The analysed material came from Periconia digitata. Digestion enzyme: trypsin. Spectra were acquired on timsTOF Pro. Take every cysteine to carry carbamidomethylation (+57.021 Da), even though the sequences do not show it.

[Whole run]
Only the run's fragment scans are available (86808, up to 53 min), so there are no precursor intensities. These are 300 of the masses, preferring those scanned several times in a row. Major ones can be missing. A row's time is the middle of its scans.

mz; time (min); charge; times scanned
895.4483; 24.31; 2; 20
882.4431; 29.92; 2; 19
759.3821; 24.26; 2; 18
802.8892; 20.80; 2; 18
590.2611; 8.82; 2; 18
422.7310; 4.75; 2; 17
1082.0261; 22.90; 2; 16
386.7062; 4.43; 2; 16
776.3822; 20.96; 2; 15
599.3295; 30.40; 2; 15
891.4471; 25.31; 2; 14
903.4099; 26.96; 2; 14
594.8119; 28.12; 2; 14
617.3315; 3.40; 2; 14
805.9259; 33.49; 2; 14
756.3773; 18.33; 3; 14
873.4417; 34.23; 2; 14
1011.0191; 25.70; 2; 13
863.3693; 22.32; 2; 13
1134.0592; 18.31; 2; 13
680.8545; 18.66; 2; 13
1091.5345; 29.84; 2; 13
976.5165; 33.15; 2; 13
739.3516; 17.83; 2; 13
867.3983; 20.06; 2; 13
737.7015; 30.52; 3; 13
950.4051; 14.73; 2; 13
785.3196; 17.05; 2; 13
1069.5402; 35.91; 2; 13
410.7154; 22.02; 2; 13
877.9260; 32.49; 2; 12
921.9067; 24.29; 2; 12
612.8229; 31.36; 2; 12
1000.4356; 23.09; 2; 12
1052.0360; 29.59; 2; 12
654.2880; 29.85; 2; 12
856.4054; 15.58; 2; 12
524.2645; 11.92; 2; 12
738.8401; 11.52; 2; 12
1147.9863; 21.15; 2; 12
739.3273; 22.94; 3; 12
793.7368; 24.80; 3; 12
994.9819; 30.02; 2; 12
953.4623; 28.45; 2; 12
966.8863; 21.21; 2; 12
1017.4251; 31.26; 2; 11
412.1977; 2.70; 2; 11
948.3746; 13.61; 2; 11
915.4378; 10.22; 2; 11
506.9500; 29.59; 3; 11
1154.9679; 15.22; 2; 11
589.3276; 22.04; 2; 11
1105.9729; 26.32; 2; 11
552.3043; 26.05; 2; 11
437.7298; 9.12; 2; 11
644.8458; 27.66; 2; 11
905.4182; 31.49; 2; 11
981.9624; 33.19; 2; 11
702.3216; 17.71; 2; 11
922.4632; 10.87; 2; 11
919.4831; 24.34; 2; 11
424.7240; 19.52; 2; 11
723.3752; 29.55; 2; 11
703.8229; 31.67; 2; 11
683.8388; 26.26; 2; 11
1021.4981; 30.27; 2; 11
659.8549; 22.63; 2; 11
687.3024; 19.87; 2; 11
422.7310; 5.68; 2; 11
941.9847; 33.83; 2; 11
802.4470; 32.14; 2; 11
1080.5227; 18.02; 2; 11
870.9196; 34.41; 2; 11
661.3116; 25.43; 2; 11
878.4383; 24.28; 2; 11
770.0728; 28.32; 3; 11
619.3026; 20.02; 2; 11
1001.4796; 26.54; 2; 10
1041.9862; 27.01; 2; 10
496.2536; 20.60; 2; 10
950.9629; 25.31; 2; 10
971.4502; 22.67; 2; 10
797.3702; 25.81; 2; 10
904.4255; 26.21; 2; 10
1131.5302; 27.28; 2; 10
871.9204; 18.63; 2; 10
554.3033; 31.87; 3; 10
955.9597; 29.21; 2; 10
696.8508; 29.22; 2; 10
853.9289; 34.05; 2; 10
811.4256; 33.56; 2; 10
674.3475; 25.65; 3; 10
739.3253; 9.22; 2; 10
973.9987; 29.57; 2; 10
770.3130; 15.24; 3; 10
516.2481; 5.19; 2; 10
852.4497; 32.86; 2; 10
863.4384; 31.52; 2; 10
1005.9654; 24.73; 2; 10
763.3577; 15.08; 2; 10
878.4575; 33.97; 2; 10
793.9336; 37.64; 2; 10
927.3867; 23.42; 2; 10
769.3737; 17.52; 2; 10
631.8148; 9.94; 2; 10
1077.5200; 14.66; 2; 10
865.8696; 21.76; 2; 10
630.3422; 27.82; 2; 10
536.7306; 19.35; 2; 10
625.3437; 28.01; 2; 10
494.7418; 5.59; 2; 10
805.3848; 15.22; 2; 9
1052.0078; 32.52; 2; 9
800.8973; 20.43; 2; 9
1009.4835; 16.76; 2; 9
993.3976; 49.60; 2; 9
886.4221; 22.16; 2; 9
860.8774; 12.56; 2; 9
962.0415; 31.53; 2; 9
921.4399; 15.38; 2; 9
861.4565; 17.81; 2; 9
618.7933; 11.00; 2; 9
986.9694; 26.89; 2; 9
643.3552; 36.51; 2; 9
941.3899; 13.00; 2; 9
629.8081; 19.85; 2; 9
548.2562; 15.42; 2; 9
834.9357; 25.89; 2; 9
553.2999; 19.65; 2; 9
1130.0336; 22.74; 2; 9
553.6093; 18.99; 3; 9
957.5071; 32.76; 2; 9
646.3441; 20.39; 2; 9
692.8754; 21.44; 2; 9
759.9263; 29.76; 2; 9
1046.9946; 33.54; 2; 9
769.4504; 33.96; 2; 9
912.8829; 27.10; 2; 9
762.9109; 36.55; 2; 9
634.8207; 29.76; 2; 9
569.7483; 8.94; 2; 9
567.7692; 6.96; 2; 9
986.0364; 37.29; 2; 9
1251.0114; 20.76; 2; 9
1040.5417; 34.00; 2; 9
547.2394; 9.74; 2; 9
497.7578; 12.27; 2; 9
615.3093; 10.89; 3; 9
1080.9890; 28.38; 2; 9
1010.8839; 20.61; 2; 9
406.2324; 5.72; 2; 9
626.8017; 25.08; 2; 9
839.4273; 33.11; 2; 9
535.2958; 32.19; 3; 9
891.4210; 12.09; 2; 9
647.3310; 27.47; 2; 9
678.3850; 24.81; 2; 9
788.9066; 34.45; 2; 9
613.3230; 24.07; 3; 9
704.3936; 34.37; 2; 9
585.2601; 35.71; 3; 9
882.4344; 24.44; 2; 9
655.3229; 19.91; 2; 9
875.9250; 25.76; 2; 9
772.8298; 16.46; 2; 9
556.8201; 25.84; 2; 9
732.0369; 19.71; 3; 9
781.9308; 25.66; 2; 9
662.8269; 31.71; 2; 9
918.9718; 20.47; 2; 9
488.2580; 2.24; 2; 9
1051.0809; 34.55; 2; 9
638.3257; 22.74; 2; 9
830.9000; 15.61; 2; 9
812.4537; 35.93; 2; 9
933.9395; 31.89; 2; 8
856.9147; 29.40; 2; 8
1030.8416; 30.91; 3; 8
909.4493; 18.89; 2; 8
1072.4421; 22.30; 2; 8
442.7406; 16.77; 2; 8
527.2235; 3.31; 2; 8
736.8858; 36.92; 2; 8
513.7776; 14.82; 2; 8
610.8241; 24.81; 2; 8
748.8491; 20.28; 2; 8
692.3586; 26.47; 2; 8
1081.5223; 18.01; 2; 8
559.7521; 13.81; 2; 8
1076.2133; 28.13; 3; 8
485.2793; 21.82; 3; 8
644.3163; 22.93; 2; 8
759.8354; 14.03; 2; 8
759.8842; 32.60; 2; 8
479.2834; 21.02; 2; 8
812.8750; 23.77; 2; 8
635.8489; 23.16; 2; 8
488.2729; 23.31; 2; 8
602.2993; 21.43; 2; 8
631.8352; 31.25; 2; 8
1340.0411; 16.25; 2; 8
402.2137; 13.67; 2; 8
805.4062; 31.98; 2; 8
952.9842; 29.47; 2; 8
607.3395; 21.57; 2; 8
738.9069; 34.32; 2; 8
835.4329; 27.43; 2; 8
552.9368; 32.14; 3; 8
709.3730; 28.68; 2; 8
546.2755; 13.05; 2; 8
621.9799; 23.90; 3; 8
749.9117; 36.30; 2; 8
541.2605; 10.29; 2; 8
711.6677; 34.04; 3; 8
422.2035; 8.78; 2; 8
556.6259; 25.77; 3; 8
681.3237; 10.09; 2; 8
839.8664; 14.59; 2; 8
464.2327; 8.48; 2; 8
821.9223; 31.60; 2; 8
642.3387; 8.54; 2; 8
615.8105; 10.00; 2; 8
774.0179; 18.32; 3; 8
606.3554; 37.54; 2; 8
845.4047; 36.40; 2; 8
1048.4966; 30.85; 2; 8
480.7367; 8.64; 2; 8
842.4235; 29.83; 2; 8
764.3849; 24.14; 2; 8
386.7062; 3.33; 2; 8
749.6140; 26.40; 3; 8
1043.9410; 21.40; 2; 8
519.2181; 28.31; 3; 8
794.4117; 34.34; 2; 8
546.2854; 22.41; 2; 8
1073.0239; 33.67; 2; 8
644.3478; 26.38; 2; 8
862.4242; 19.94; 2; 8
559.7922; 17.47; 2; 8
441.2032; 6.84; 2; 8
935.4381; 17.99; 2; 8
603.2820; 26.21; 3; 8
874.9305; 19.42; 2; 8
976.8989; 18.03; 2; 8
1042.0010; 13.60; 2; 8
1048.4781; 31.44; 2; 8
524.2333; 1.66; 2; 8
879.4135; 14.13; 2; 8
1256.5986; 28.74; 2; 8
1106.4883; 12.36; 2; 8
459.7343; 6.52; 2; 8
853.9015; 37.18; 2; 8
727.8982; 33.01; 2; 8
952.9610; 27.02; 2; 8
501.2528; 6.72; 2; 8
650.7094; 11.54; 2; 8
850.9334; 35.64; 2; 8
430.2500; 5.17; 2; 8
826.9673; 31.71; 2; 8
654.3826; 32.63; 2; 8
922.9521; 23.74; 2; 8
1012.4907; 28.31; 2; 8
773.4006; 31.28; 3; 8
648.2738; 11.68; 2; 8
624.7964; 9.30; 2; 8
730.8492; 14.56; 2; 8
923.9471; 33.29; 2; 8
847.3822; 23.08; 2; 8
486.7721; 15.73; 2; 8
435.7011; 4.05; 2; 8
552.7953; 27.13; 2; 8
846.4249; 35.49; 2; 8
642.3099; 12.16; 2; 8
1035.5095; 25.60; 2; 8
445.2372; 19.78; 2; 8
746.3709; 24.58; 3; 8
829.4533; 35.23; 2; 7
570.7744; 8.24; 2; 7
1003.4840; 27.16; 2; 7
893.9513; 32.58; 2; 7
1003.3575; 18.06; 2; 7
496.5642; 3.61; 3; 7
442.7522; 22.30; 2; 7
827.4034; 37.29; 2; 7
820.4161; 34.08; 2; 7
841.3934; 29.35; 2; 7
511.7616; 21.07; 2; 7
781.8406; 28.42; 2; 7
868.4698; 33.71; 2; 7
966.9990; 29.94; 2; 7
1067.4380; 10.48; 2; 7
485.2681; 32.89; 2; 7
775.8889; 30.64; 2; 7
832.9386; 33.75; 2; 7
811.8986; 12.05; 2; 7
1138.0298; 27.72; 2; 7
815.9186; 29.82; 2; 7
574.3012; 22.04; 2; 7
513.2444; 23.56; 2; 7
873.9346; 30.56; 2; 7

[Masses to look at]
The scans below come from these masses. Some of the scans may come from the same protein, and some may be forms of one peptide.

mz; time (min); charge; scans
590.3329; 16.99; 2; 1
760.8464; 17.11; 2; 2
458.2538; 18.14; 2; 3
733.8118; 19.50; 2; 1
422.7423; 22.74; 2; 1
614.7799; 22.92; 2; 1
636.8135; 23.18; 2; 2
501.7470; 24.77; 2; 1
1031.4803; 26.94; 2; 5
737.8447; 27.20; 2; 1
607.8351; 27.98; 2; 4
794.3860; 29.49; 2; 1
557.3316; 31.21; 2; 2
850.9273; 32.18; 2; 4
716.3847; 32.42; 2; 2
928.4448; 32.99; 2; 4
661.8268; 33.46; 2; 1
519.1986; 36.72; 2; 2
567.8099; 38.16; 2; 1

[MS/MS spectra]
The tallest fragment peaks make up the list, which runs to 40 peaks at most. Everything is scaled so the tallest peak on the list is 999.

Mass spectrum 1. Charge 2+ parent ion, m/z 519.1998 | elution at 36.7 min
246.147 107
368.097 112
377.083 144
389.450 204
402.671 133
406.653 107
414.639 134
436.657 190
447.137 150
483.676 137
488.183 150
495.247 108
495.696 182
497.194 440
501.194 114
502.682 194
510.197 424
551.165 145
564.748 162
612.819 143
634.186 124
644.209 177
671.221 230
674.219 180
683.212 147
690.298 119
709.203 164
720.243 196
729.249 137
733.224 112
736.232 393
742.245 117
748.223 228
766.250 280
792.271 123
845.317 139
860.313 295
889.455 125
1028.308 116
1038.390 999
Ions assigned: nothing assigned
Leading candidate: no confident match

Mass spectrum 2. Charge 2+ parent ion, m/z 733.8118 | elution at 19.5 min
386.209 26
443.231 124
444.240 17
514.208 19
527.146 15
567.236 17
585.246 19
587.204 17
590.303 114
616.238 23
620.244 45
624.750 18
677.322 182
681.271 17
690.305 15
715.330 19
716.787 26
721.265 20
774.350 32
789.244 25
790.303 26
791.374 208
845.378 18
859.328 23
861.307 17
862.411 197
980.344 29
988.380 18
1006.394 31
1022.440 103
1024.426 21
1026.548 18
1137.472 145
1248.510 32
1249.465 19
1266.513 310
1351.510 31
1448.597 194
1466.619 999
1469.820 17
Ions assigned: 386.209: y3, 443.231: y4, 587.204: b5-H2O, 590.303: y5, 624.750: y11-H2O^2, 690.305: y12^2, 774.350: y7-NH3, 790.303: b7, 791.374: y7, 845.378: y8-NH3, 859.328: b8-H2O, 862.411: y8, 1006.394: b9-H2O, 1022.440: y9, 1137.472: y10, 1248.510: y11-H2O, 1266.513: y11, 1466.619: prec
Leading candidate: SIEDCANSFGPNR
Est. probability: 99%
Other contenders: none
From: Heme peroxidase (PDIGIT_LOCUS1311, A0A9W4U2M6)

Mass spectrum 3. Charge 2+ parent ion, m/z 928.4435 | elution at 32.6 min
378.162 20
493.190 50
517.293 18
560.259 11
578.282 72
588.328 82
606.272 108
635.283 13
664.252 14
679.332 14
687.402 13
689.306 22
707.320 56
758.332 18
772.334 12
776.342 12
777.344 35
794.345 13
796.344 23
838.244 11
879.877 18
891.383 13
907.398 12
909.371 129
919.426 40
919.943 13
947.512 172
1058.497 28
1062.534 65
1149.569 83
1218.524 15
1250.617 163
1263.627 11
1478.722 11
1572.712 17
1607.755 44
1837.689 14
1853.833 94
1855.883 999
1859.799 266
Ions assigned: 378.162: b3, 493.190: b4, 517.293: y4, 588.328: y5, 606.272: b5, 687.402: y6, 689.306: b6-H2O, 707.320: b6, 776.342: b7-H2O, 794.345: b7, 909.371: b8, 919.426: prec-H2O^2, 919.943: prec-NH3^2, 947.512: y8, 1062.534: y9, 1149.569: y10, 1250.617: y11, 1478.722: y13, 1607.755: y14, 1855.883: prec
Leading candidate: TFEDITSDPYVAEQLK
Est. probability: 99%
Other contenders: none
From: Heme peroxidase (PDIGIT_LOCUS1311, A0A9W4U2M6)

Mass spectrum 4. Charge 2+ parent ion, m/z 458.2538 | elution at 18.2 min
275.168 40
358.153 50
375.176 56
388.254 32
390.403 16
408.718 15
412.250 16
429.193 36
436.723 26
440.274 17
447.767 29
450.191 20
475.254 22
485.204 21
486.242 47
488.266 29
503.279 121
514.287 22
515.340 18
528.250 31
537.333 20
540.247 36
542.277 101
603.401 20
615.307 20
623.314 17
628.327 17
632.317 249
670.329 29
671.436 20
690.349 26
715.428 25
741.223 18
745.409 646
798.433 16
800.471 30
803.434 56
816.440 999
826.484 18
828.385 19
Ions assigned: 275.168: y2, 388.254: y3, 408.718: y7^2, 429.193: internal-ALED, 503.279: y4, 615.307: y5-NH3, 632.317: y5, 745.409: y6, 798.433: y7-H2O, 816.440: y7
Leading candidate: VALEDLQK
Est. probability: 99%
Other contenders: none
From: Heme peroxidase (PDIGIT_LOCUS1311, A0A9W4U2M6)

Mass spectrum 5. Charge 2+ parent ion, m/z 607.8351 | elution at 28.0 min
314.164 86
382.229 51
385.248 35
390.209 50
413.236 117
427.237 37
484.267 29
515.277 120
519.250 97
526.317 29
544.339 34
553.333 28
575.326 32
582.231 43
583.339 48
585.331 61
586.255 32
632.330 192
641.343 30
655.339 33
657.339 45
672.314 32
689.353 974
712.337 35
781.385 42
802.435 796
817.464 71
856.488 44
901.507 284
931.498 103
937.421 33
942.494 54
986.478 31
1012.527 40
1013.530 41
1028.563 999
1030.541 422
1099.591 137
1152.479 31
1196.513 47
Ions assigned: 314.164: b3, 390.209: y3, 413.236: b4, 519.250: y4, 526.317: b5, 583.339: b6, 632.330: y5, 689.353: y6, 802.435: y7, 901.507: y8, 1012.527: y9-H2O, 1013.530: y9-NH3, 1030.541: y9
Leading candidate: AIEVLGIEQSR
Est. probability: 99%
Other contenders: none
From: Heme peroxidase (PDIGIT_LOCUS1311, A0A9W4U2M6)

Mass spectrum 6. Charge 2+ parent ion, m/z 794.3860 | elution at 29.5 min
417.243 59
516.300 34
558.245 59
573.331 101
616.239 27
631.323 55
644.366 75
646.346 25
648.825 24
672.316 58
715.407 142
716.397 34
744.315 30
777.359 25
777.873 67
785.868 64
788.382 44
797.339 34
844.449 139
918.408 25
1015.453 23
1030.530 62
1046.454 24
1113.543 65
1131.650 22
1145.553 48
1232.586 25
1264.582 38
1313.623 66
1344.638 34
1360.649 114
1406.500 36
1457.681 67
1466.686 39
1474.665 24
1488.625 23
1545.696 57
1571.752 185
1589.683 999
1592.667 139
Ions assigned: 417.243: y3, 558.245: b5, 573.331: y5, 644.366: y6, 672.316: y12-NH3^2, 715.407: y7, 785.868: prec-NH3^2, 844.449: y8, 1015.453: b9, 1030.530: y9, 1145.553: y10, 1232.586: y11, 1360.649: y12, 1457.681: y13-NH3, 1474.665: y13
Leading candidate: LNQSDWEAAGVLER
Est. probability: 99%
Other contenders: none
From: Gfo/Idh/MocA-like oxidoreductase N-terminal domain-containing protein (PDIGIT_LOCUS5740, A0A9W4UAZ2)

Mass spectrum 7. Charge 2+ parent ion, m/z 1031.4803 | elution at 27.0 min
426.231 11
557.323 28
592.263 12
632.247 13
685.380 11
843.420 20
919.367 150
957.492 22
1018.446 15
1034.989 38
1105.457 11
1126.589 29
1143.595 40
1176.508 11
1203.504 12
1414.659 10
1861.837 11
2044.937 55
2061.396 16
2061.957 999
Ions assigned: 426.231: b5-H2O, 557.323: b6, 592.263: y6, 685.380: b8, 919.367: y9, 957.492: b11, 1018.446: y10, 1105.457: y11, 1143.595: b13, 1176.508: y12, 1861.837: y20, 2061.957: prec
Leading candidate: SLGSVIGASNASVPDDTGDGSR
Est. probability: 90%
Other contenders: none
From: Heme peroxidase (PDIGIT_LOCUS1311, A0A9W4U2M6)

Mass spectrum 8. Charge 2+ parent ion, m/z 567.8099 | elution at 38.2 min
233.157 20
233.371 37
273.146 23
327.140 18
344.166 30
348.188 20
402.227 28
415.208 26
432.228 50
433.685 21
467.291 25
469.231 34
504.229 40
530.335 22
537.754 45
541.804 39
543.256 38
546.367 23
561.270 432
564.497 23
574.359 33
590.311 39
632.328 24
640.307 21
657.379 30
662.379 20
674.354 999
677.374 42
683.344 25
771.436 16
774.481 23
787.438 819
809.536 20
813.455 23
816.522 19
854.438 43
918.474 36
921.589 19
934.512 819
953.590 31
Ions assigned: 344.166: y2-NH3, 348.188: b3, 415.208: y3-NH3, 432.228: y3, 543.256: y4-H2O, 561.270: y4, 574.359: b5, 674.354: y5, 787.438: y6, 934.512: y7
Leading candidate: SLFLIEAWR
Est. probability: 99%
Other contenders: none
From: Gfo/Idh/MocA-like oxidoreductase N-terminal domain-containing protein (PDIGIT_LOCUS5740, A0A9W4UAZ2)

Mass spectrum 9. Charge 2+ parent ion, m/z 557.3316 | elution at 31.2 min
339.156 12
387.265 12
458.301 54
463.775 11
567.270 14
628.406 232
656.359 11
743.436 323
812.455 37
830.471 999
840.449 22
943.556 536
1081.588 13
Ions assigned: 387.265: y3, 458.301: y4, 463.775: y9-NH3^2, 628.406: y6, 656.359: b7, 743.436: y7, 812.455: y8-H2O, 830.471: y8, 943.556: y9
Leading candidate: AVLSDAVALVR
Est. probability: 99%
Other contenders: none
From: Heme peroxidase (PDIGIT_LOCUS1311, A0A9W4U2M6)

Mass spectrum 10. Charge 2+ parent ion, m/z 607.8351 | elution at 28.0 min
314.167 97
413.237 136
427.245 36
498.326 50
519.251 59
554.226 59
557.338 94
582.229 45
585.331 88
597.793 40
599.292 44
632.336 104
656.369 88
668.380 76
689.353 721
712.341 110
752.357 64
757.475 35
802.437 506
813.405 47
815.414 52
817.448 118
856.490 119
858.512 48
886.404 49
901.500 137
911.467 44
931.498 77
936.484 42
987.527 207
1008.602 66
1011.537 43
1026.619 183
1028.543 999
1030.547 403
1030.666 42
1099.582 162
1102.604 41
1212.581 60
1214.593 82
The same precursor as scan 5 and at about the same time. Shared peaks include that scan's b3, b4, y4, y5, y6, y7, y8 and y9.
Ions assigned: 314.167: b3, 413.237: b4, 519.251: y4, 632.336: y5, 689.353: y6, 802.437: y7, 901.500: y8, 1030.547: y9
Leading candidate: AIEVLGIEQSR
Est. probability: 99%
Other contenders: none
From: Heme peroxidase (PDIGIT_LOCUS1311, A0A9W4U2M6)

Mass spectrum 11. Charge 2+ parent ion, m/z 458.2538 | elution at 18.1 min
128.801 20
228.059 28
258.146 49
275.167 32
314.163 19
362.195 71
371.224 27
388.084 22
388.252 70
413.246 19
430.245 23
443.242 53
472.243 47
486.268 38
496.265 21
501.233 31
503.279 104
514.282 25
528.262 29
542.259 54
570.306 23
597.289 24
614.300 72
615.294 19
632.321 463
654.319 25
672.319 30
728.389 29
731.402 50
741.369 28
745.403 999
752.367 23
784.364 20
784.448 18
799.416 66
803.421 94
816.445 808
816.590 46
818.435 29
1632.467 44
Same precursor as scan 4 and at about the same time. Shared peaks include scan 4's y2, y3, y4, y5, y6 and y7.
Ions assigned: 258.146: y2-NH3, 275.167: y2, 371.224: y3-NH3, 388.252: y3, 503.279: y4, 528.262: b5, 615.294: y5-NH3, 632.321: y5, 745.403: y6, 799.416: y7-NH3, 816.445: y7
Leading candidate: VALEDLQK
Est. probability: 99%
Other contenders: none
From: Heme peroxidase (PDIGIT_LOCUS1311, A0A9W4U2M6)

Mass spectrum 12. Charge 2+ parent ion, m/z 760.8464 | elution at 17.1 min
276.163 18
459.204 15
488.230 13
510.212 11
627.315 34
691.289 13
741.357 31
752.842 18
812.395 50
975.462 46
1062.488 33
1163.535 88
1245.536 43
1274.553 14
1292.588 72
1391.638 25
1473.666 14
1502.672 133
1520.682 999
Ions assigned: 276.163: y2, 459.204: b4, 488.230: y8^2, 627.315: y5, 691.289: b6-H2O, 741.357: y6, 812.395: y7, 975.462: y8, 1062.488: y9, 1163.535: y10, 1245.536: b11, 1274.553: y11-H2O, 1292.588: y11, 1391.638: y12, 1520.682: prec
Leading candidate: (ac)-SVETSYANHVDTR
Est. probability: 99%
Other contenders: none
From: Heme peroxidase (PDIGIT_LOCUS1311, A0A9W4U2M6)

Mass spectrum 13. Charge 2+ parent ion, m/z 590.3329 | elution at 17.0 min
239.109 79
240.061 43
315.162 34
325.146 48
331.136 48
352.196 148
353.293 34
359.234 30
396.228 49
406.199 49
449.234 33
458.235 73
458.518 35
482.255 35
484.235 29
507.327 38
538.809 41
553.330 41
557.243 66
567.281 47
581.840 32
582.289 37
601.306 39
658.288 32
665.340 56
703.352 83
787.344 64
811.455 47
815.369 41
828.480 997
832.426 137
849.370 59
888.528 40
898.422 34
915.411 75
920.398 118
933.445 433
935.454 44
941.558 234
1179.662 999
Ions assigned: 352.196: b3, 396.228: b7^2, 811.455: y7-NH3, 828.480: y7, 941.558: y8
Leading candidate: THIPLQTLEK
Est. probability: 45%
Other contenders: none
From: Heme peroxidase (PDIGIT_LOCUS1311, A0A9W4U2M6), if the peptide is right

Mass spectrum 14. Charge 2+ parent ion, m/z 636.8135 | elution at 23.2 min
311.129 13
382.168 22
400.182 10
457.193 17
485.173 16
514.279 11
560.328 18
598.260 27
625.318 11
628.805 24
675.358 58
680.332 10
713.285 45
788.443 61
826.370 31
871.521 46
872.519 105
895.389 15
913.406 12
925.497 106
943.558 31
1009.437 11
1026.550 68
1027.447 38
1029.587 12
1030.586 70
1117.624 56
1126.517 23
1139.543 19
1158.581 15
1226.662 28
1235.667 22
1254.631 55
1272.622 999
Ions assigned: 485.173: b4, 560.328: y5, 598.260: b5, 675.358: y6, 713.285: b6, 788.443: y7, 826.370: b7, 895.389: b8-H2O, 913.406: b8, 925.497: y8, 1009.437: b9-H2O, 1026.550: y9, 1027.447: b9, 1126.517: b10, 1272.622: prec
Leading candidate: DMTHLDISNVK
Est. probability: 99%
Other contenders: none
From: Heme peroxidase (PDIGIT_LOCUS1311, A0A9W4U2M6)

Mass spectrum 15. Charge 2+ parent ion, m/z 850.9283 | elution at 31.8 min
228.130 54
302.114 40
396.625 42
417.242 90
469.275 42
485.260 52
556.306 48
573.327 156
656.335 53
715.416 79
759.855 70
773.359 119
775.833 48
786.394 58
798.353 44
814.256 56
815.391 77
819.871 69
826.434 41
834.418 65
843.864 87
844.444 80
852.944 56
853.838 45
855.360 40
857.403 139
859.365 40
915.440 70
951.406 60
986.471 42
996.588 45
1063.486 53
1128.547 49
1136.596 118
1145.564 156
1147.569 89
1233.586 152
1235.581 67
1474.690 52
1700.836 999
Against scan 6, the neutral mass is about 113.08 Da heavier. Recurring here: that scan's y3, y5, y7, y8, y10 and y13. Moved by the same mass: scan 6's b9 to 1128.547 (b10 here).
Ions assigned: 417.242: y3, 469.275: b4, 556.306: b5, 573.327: y5, 715.416: y7, 826.434: y8-H2O, 844.444: y8, 857.403: b7, 986.471: b8, 1128.547: b10, 1145.564: y10, 1474.690: y13
Leading candidate: ILNQSDWEAAGVLER
Est. probability: 99%
Other contenders: none
From: Gfo/Idh/MocA-like oxidoreductase N-terminal domain-containing protein (PDIGIT_LOCUS5740, A0A9W4UAZ2)

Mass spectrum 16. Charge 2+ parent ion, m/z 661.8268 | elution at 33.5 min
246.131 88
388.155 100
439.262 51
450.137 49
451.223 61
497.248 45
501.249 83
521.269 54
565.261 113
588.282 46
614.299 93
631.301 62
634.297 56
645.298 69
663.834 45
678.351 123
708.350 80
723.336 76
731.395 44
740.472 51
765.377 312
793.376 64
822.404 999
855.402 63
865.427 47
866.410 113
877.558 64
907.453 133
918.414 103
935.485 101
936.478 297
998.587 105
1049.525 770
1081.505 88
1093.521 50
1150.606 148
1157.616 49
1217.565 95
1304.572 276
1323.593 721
Ions assigned: 388.155: b3, 451.223: y3, 501.249: b4, 565.261: y4, 645.298: b6, 678.351: y5, 765.377: y6, 822.404: y7, 855.402: b8-NH3, 935.485: y8, 1049.525: y9
Leading candidate: SWNLGSLNEFR
Est. probability: 99%
Other contenders: none
From: Heme peroxidase (PDIGIT_LOCUS1311, A0A9W4U2M6)

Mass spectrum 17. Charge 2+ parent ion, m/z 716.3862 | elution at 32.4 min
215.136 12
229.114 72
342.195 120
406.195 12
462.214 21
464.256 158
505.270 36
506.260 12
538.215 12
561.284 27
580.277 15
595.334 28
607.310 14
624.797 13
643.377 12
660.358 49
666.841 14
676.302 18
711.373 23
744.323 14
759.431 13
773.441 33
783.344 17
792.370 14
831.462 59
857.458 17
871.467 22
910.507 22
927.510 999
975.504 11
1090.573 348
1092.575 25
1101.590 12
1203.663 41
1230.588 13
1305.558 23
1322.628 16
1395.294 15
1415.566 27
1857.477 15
Ions assigned: 229.114: b2, 406.195: internal-EIY, 462.214: y4, 464.256: y9^2, 505.270: b4, 561.284: y5, 660.358: y6, 773.441: y7, 927.510: y9, 1090.573: y10, 1203.663: y11
Leading candidate: VEIYPGIVVEDAK
Est. probability: 99%
Other contenders: none
From: Heme peroxidase (PDIGIT_LOCUS1311, A0A9W4U2M6)

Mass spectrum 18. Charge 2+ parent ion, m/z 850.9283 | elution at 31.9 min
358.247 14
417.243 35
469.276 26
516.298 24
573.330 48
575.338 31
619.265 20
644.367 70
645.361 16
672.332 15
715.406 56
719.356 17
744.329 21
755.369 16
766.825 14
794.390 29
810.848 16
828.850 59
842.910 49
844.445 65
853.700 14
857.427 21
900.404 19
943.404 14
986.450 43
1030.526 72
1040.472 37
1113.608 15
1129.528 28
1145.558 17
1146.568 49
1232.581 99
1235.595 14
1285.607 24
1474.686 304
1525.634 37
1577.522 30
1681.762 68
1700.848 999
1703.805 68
Same precursor as scan 15 and at about the same time. Shared peaks include that scan's b4, b8, y3, y5, y7, y8, y10 and y13.
Ions assigned: 417.243: y3, 469.276: b4, 573.330: y5, 644.367: y6, 715.406: y7, 794.390: y14^2, 844.445: y8, 857.427: b7, 986.450: b8, 1030.526: y9, 1040.472: b9-NH3, 1145.558: y10, 1232.581: y11, 1474.686: y13, 1700.848: prec
Leading candidate: ILNQSDWEAAGVLER
Est. probability: 99%
Other contenders: none
From: Gfo/Idh/MocA-like oxidoreductase N-terminal domain-containing protein (PDIGIT_LOCUS5740, A0A9W4UAZ2)

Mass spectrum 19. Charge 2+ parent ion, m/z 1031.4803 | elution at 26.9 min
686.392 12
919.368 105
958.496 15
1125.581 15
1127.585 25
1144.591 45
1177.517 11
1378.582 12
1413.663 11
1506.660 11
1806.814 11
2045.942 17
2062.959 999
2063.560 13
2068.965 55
Ions assigned: 919.368: y9, 1125.581: b13-H2O
Leading candidate: SLGSVIGASNASVPDDTGDGSR
Est. probability: 60%
Other contenders: none
From: Heme peroxidase (PDIGIT_LOCUS1311, A0A9W4U2M6), if the peptide is right

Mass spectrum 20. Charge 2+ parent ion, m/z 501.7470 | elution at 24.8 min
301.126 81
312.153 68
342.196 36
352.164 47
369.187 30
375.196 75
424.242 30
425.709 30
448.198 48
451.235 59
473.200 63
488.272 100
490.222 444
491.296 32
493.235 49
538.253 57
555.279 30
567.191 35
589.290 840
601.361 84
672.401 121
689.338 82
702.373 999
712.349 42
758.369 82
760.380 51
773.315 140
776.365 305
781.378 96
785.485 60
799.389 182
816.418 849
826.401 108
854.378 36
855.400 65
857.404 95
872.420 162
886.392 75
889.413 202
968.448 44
Ions assigned: 301.126: b2, 375.196: y3, 473.200: y4-NH3, 490.222: y4, 493.235: prec-NH3^2, 589.290: y5, 702.373: y6, 799.389: y7-NH3, 816.418: y7
Leading candidate: WNLVDEAR
Est. probability: 95%
Other contenders: none
From: Gfo/Idh/MocA-like oxidoreductase N-terminal domain-containing protein (PDIGIT_LOCUS5740, A0A9W4UAZ2)

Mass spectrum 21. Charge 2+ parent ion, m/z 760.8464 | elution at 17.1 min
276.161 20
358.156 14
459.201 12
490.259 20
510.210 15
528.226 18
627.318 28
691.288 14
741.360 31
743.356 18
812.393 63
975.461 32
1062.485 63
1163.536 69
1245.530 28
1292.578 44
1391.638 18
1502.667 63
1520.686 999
Same precursor as scan 12 and at about the same time. The peaks in common include scan 12's y5, y6, y7, y8, y9, y10, y11 and y12.
Ions assigned: 276.161: y2, 358.156: b3, 459.201: b4, 490.259: y4, 528.226: b5-H2O, 627.318: y5, 691.288: b6-H2O, 741.360: y6, 812.393: y7, 975.461: y8, 1062.485: y9, 1163.536: y10, 1245.530: b11, 1292.578: y11, 1391.638: y12, 1520.686: prec
Leading candidate: (ac)-SVETSYANHVDTR
Est. probability: 99%
Other contenders: none
From: Heme peroxidase (PDIGIT_LOCUS1311, A0A9W4U2M6)

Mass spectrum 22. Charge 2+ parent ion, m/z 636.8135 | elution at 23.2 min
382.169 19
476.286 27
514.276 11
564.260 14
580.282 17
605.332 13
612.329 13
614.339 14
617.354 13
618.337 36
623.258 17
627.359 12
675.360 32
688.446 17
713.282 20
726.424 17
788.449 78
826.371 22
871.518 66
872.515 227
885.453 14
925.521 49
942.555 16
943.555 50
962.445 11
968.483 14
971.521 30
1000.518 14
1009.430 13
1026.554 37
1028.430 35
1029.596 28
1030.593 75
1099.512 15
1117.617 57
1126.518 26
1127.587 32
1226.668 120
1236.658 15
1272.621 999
The same precursor as scan 14 and at about the same time. Recurring here: that scan's b6, b7, b10, y6, y7 and y9.
Ions assigned: 675.360: y6, 713.282: b6, 788.449: y7, 826.371: b7, 925.521: y8, 1009.430: b9-H2O, 1026.554: y9, 1126.518: b10, 1272.621: prec
Leading candidate: DMTHLDISNVK
Est. probability: 90%
Other contenders: none
From: Heme peroxidase (PDIGIT_LOCUS1311, A0A9W4U2M6)

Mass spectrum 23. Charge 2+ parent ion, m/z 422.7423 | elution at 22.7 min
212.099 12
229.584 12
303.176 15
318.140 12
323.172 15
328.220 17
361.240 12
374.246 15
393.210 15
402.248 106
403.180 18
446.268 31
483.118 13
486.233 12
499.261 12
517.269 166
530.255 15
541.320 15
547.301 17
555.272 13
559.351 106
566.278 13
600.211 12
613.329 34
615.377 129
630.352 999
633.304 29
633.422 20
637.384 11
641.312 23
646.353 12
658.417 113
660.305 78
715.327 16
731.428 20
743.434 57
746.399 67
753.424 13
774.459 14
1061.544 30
Ions assigned: 328.220: b3, 499.261: y4-H2O, 517.269: y4, 613.329: y5-NH3, 630.352: y5, 743.434: y6
Leading candidate: TILDLNR
Est. probability: 85%
Other contenders: none
From: Heme peroxidase (PDIGIT_LOCUS1311, A0A9W4U2M6)

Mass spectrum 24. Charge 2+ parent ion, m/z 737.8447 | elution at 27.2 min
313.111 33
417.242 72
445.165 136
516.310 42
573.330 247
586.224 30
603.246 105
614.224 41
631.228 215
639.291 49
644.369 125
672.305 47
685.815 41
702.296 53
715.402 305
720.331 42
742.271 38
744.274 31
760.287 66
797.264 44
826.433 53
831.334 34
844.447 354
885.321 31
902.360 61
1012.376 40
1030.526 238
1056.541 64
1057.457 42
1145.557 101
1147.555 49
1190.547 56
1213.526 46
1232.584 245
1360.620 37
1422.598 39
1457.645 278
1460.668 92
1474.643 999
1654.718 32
Relative to scan 6, the neutral mass is about 113.08 Da lighter. The peaks in common include that scan's y3, y5, y6, y7, y8, y9, y10 and y11. Moved by the same mass: scan 6's b5 to 445.165 (b4 here), b9 to 902.360 (b8 here).
Ions assigned: 313.111: b3-NH3, 417.242: y3, 445.165: b4, 516.310: y4, 573.330: y5, 614.224: b5-NH3, 644.369: y6, 672.305: y12-NH3^2, 715.402: y7, 742.271: b6-H2O, 760.287: b6, 826.433: y8-H2O, 844.447: y8, 885.321: b8-NH3, 902.360: b8, 1030.526: y9, 1145.557: y10, 1232.584: y11
Leading candidate: NQSDWEAAGVLER
Est. probability: 99%
Other contenders: none
From: Gfo/Idh/MocA-like oxidoreductase N-terminal domain-containing protein (PDIGIT_LOCUS5740, A0A9W4UAZ2)

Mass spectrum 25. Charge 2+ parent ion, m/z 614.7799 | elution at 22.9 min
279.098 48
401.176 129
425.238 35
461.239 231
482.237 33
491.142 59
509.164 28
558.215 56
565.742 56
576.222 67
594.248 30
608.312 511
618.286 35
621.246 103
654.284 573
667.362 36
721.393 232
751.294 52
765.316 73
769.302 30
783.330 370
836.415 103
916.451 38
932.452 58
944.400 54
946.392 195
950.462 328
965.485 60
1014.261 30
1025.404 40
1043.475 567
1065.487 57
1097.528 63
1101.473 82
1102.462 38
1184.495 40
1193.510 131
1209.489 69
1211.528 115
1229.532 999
Ions assigned: 279.098: b2, 461.239: y4, 491.142: b4-NH3, 608.312: y5, 621.246: b5, 721.393: y6, 751.294: b6-NH3, 836.415: y7, 932.452: y8-H2O, 950.462: y8, 1065.487: y9
Leading candidate: YDNDLFQTGR
Est. probability: 99%
Other contenders: none
From: Heme peroxidase (PDIGIT_LOCUS1311, A0A9W4U2M6)

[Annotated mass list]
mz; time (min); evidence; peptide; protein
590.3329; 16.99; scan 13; THIPLQTLEK (only a guess); Heme peroxidase (A0A9W4U2M6), if the peptide is right
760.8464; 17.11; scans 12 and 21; (ac)-SVETSYANHVDTR; Heme peroxidase (A0A9W4U2M6)
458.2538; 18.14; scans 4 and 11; VALEDLQK; Heme peroxidase (A0A9W4U2M6)
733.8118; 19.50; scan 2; SIEDCANSFGPNR; Heme peroxidase (A0A9W4U2M6)
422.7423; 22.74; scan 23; TILDLNR; Heme peroxidase (A0A9W4U2M6)
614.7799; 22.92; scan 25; YDNDLFQTGR; Heme peroxidase (A0A9W4U2M6)
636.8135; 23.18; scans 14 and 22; DMTHLDISNVK; Heme peroxidase (A0A9W4U2M6)
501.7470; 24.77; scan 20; WNLVDEAR; Gfo/Idh/MocA-like oxidoreductase N-terminal domain-containing protein (A0A9W4UAZ2)
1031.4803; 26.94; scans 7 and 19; SLGSVIGASNASVPDDTGDGSR; Heme peroxidase (A0A9W4U2M6)
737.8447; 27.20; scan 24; NQSDWEAAGVLER; Gfo/Idh/MocA-like oxidoreductase N-terminal domain-containing protein (A0A9W4UAZ2)
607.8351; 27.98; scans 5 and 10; AIEVLGIEQSR; Heme peroxidase (A0A9W4U2M6)
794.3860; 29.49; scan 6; LNQSDWEAAGVLER; Gfo/Idh/MocA-like oxidoreductase N-terminal domain-containing protein (A0A9W4UAZ2)
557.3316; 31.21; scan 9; AVLSDAVALVR; Heme peroxidase (A0A9W4U2M6)
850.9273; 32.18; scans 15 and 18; ILNQSDWEAAGVLER; Gfo/Idh/MocA-like oxidoreductase N-terminal domain-containing protein (A0A9W4UAZ2)
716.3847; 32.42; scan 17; VEIYPGIVVEDAK; Heme peroxidase (A0A9W4U2M6)
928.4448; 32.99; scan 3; TFEDITSDPYVAEQLK; Heme peroxidase (A0A9W4U2M6)
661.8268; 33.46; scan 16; SWNLGSLNEFR; Heme peroxidase (A0A9W4U2M6)
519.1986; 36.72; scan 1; unlabelled; -
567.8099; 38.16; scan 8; SLFLIEAWR; Gfo/Idh/MocA-like oxidoreductase N-terminal domain-containing protein (A0A9W4UAZ2)

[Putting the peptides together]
- Scans 2, 3, 4, 5, 7, 9, 10, 11, 12, 14, 16, 17, 21, 22, 23 and 25: 12 peptides of Heme peroxidase (PDIGIT_LOCUS1311, A0A9W4U2M6). These scans cover residues 2-14, 41-62, 81-91, 343-352, 370-376, 487-499, 506-527, 537-552, 561-573, 591-601 and 666-673 of its 1133 residues. Scans 13 and 19 may belong here too.
- Scans 6, 8, 15, 18, 20 and 24: 5 peptides of Gfo/Idh/MocA-like oxidoreductase N-terminal domain-containing protein (PDIGIT_LOCUS5740, A0A9W4UAZ2). These scans cover residues 118-126, 289-296 and 301-315 of its 339 residues.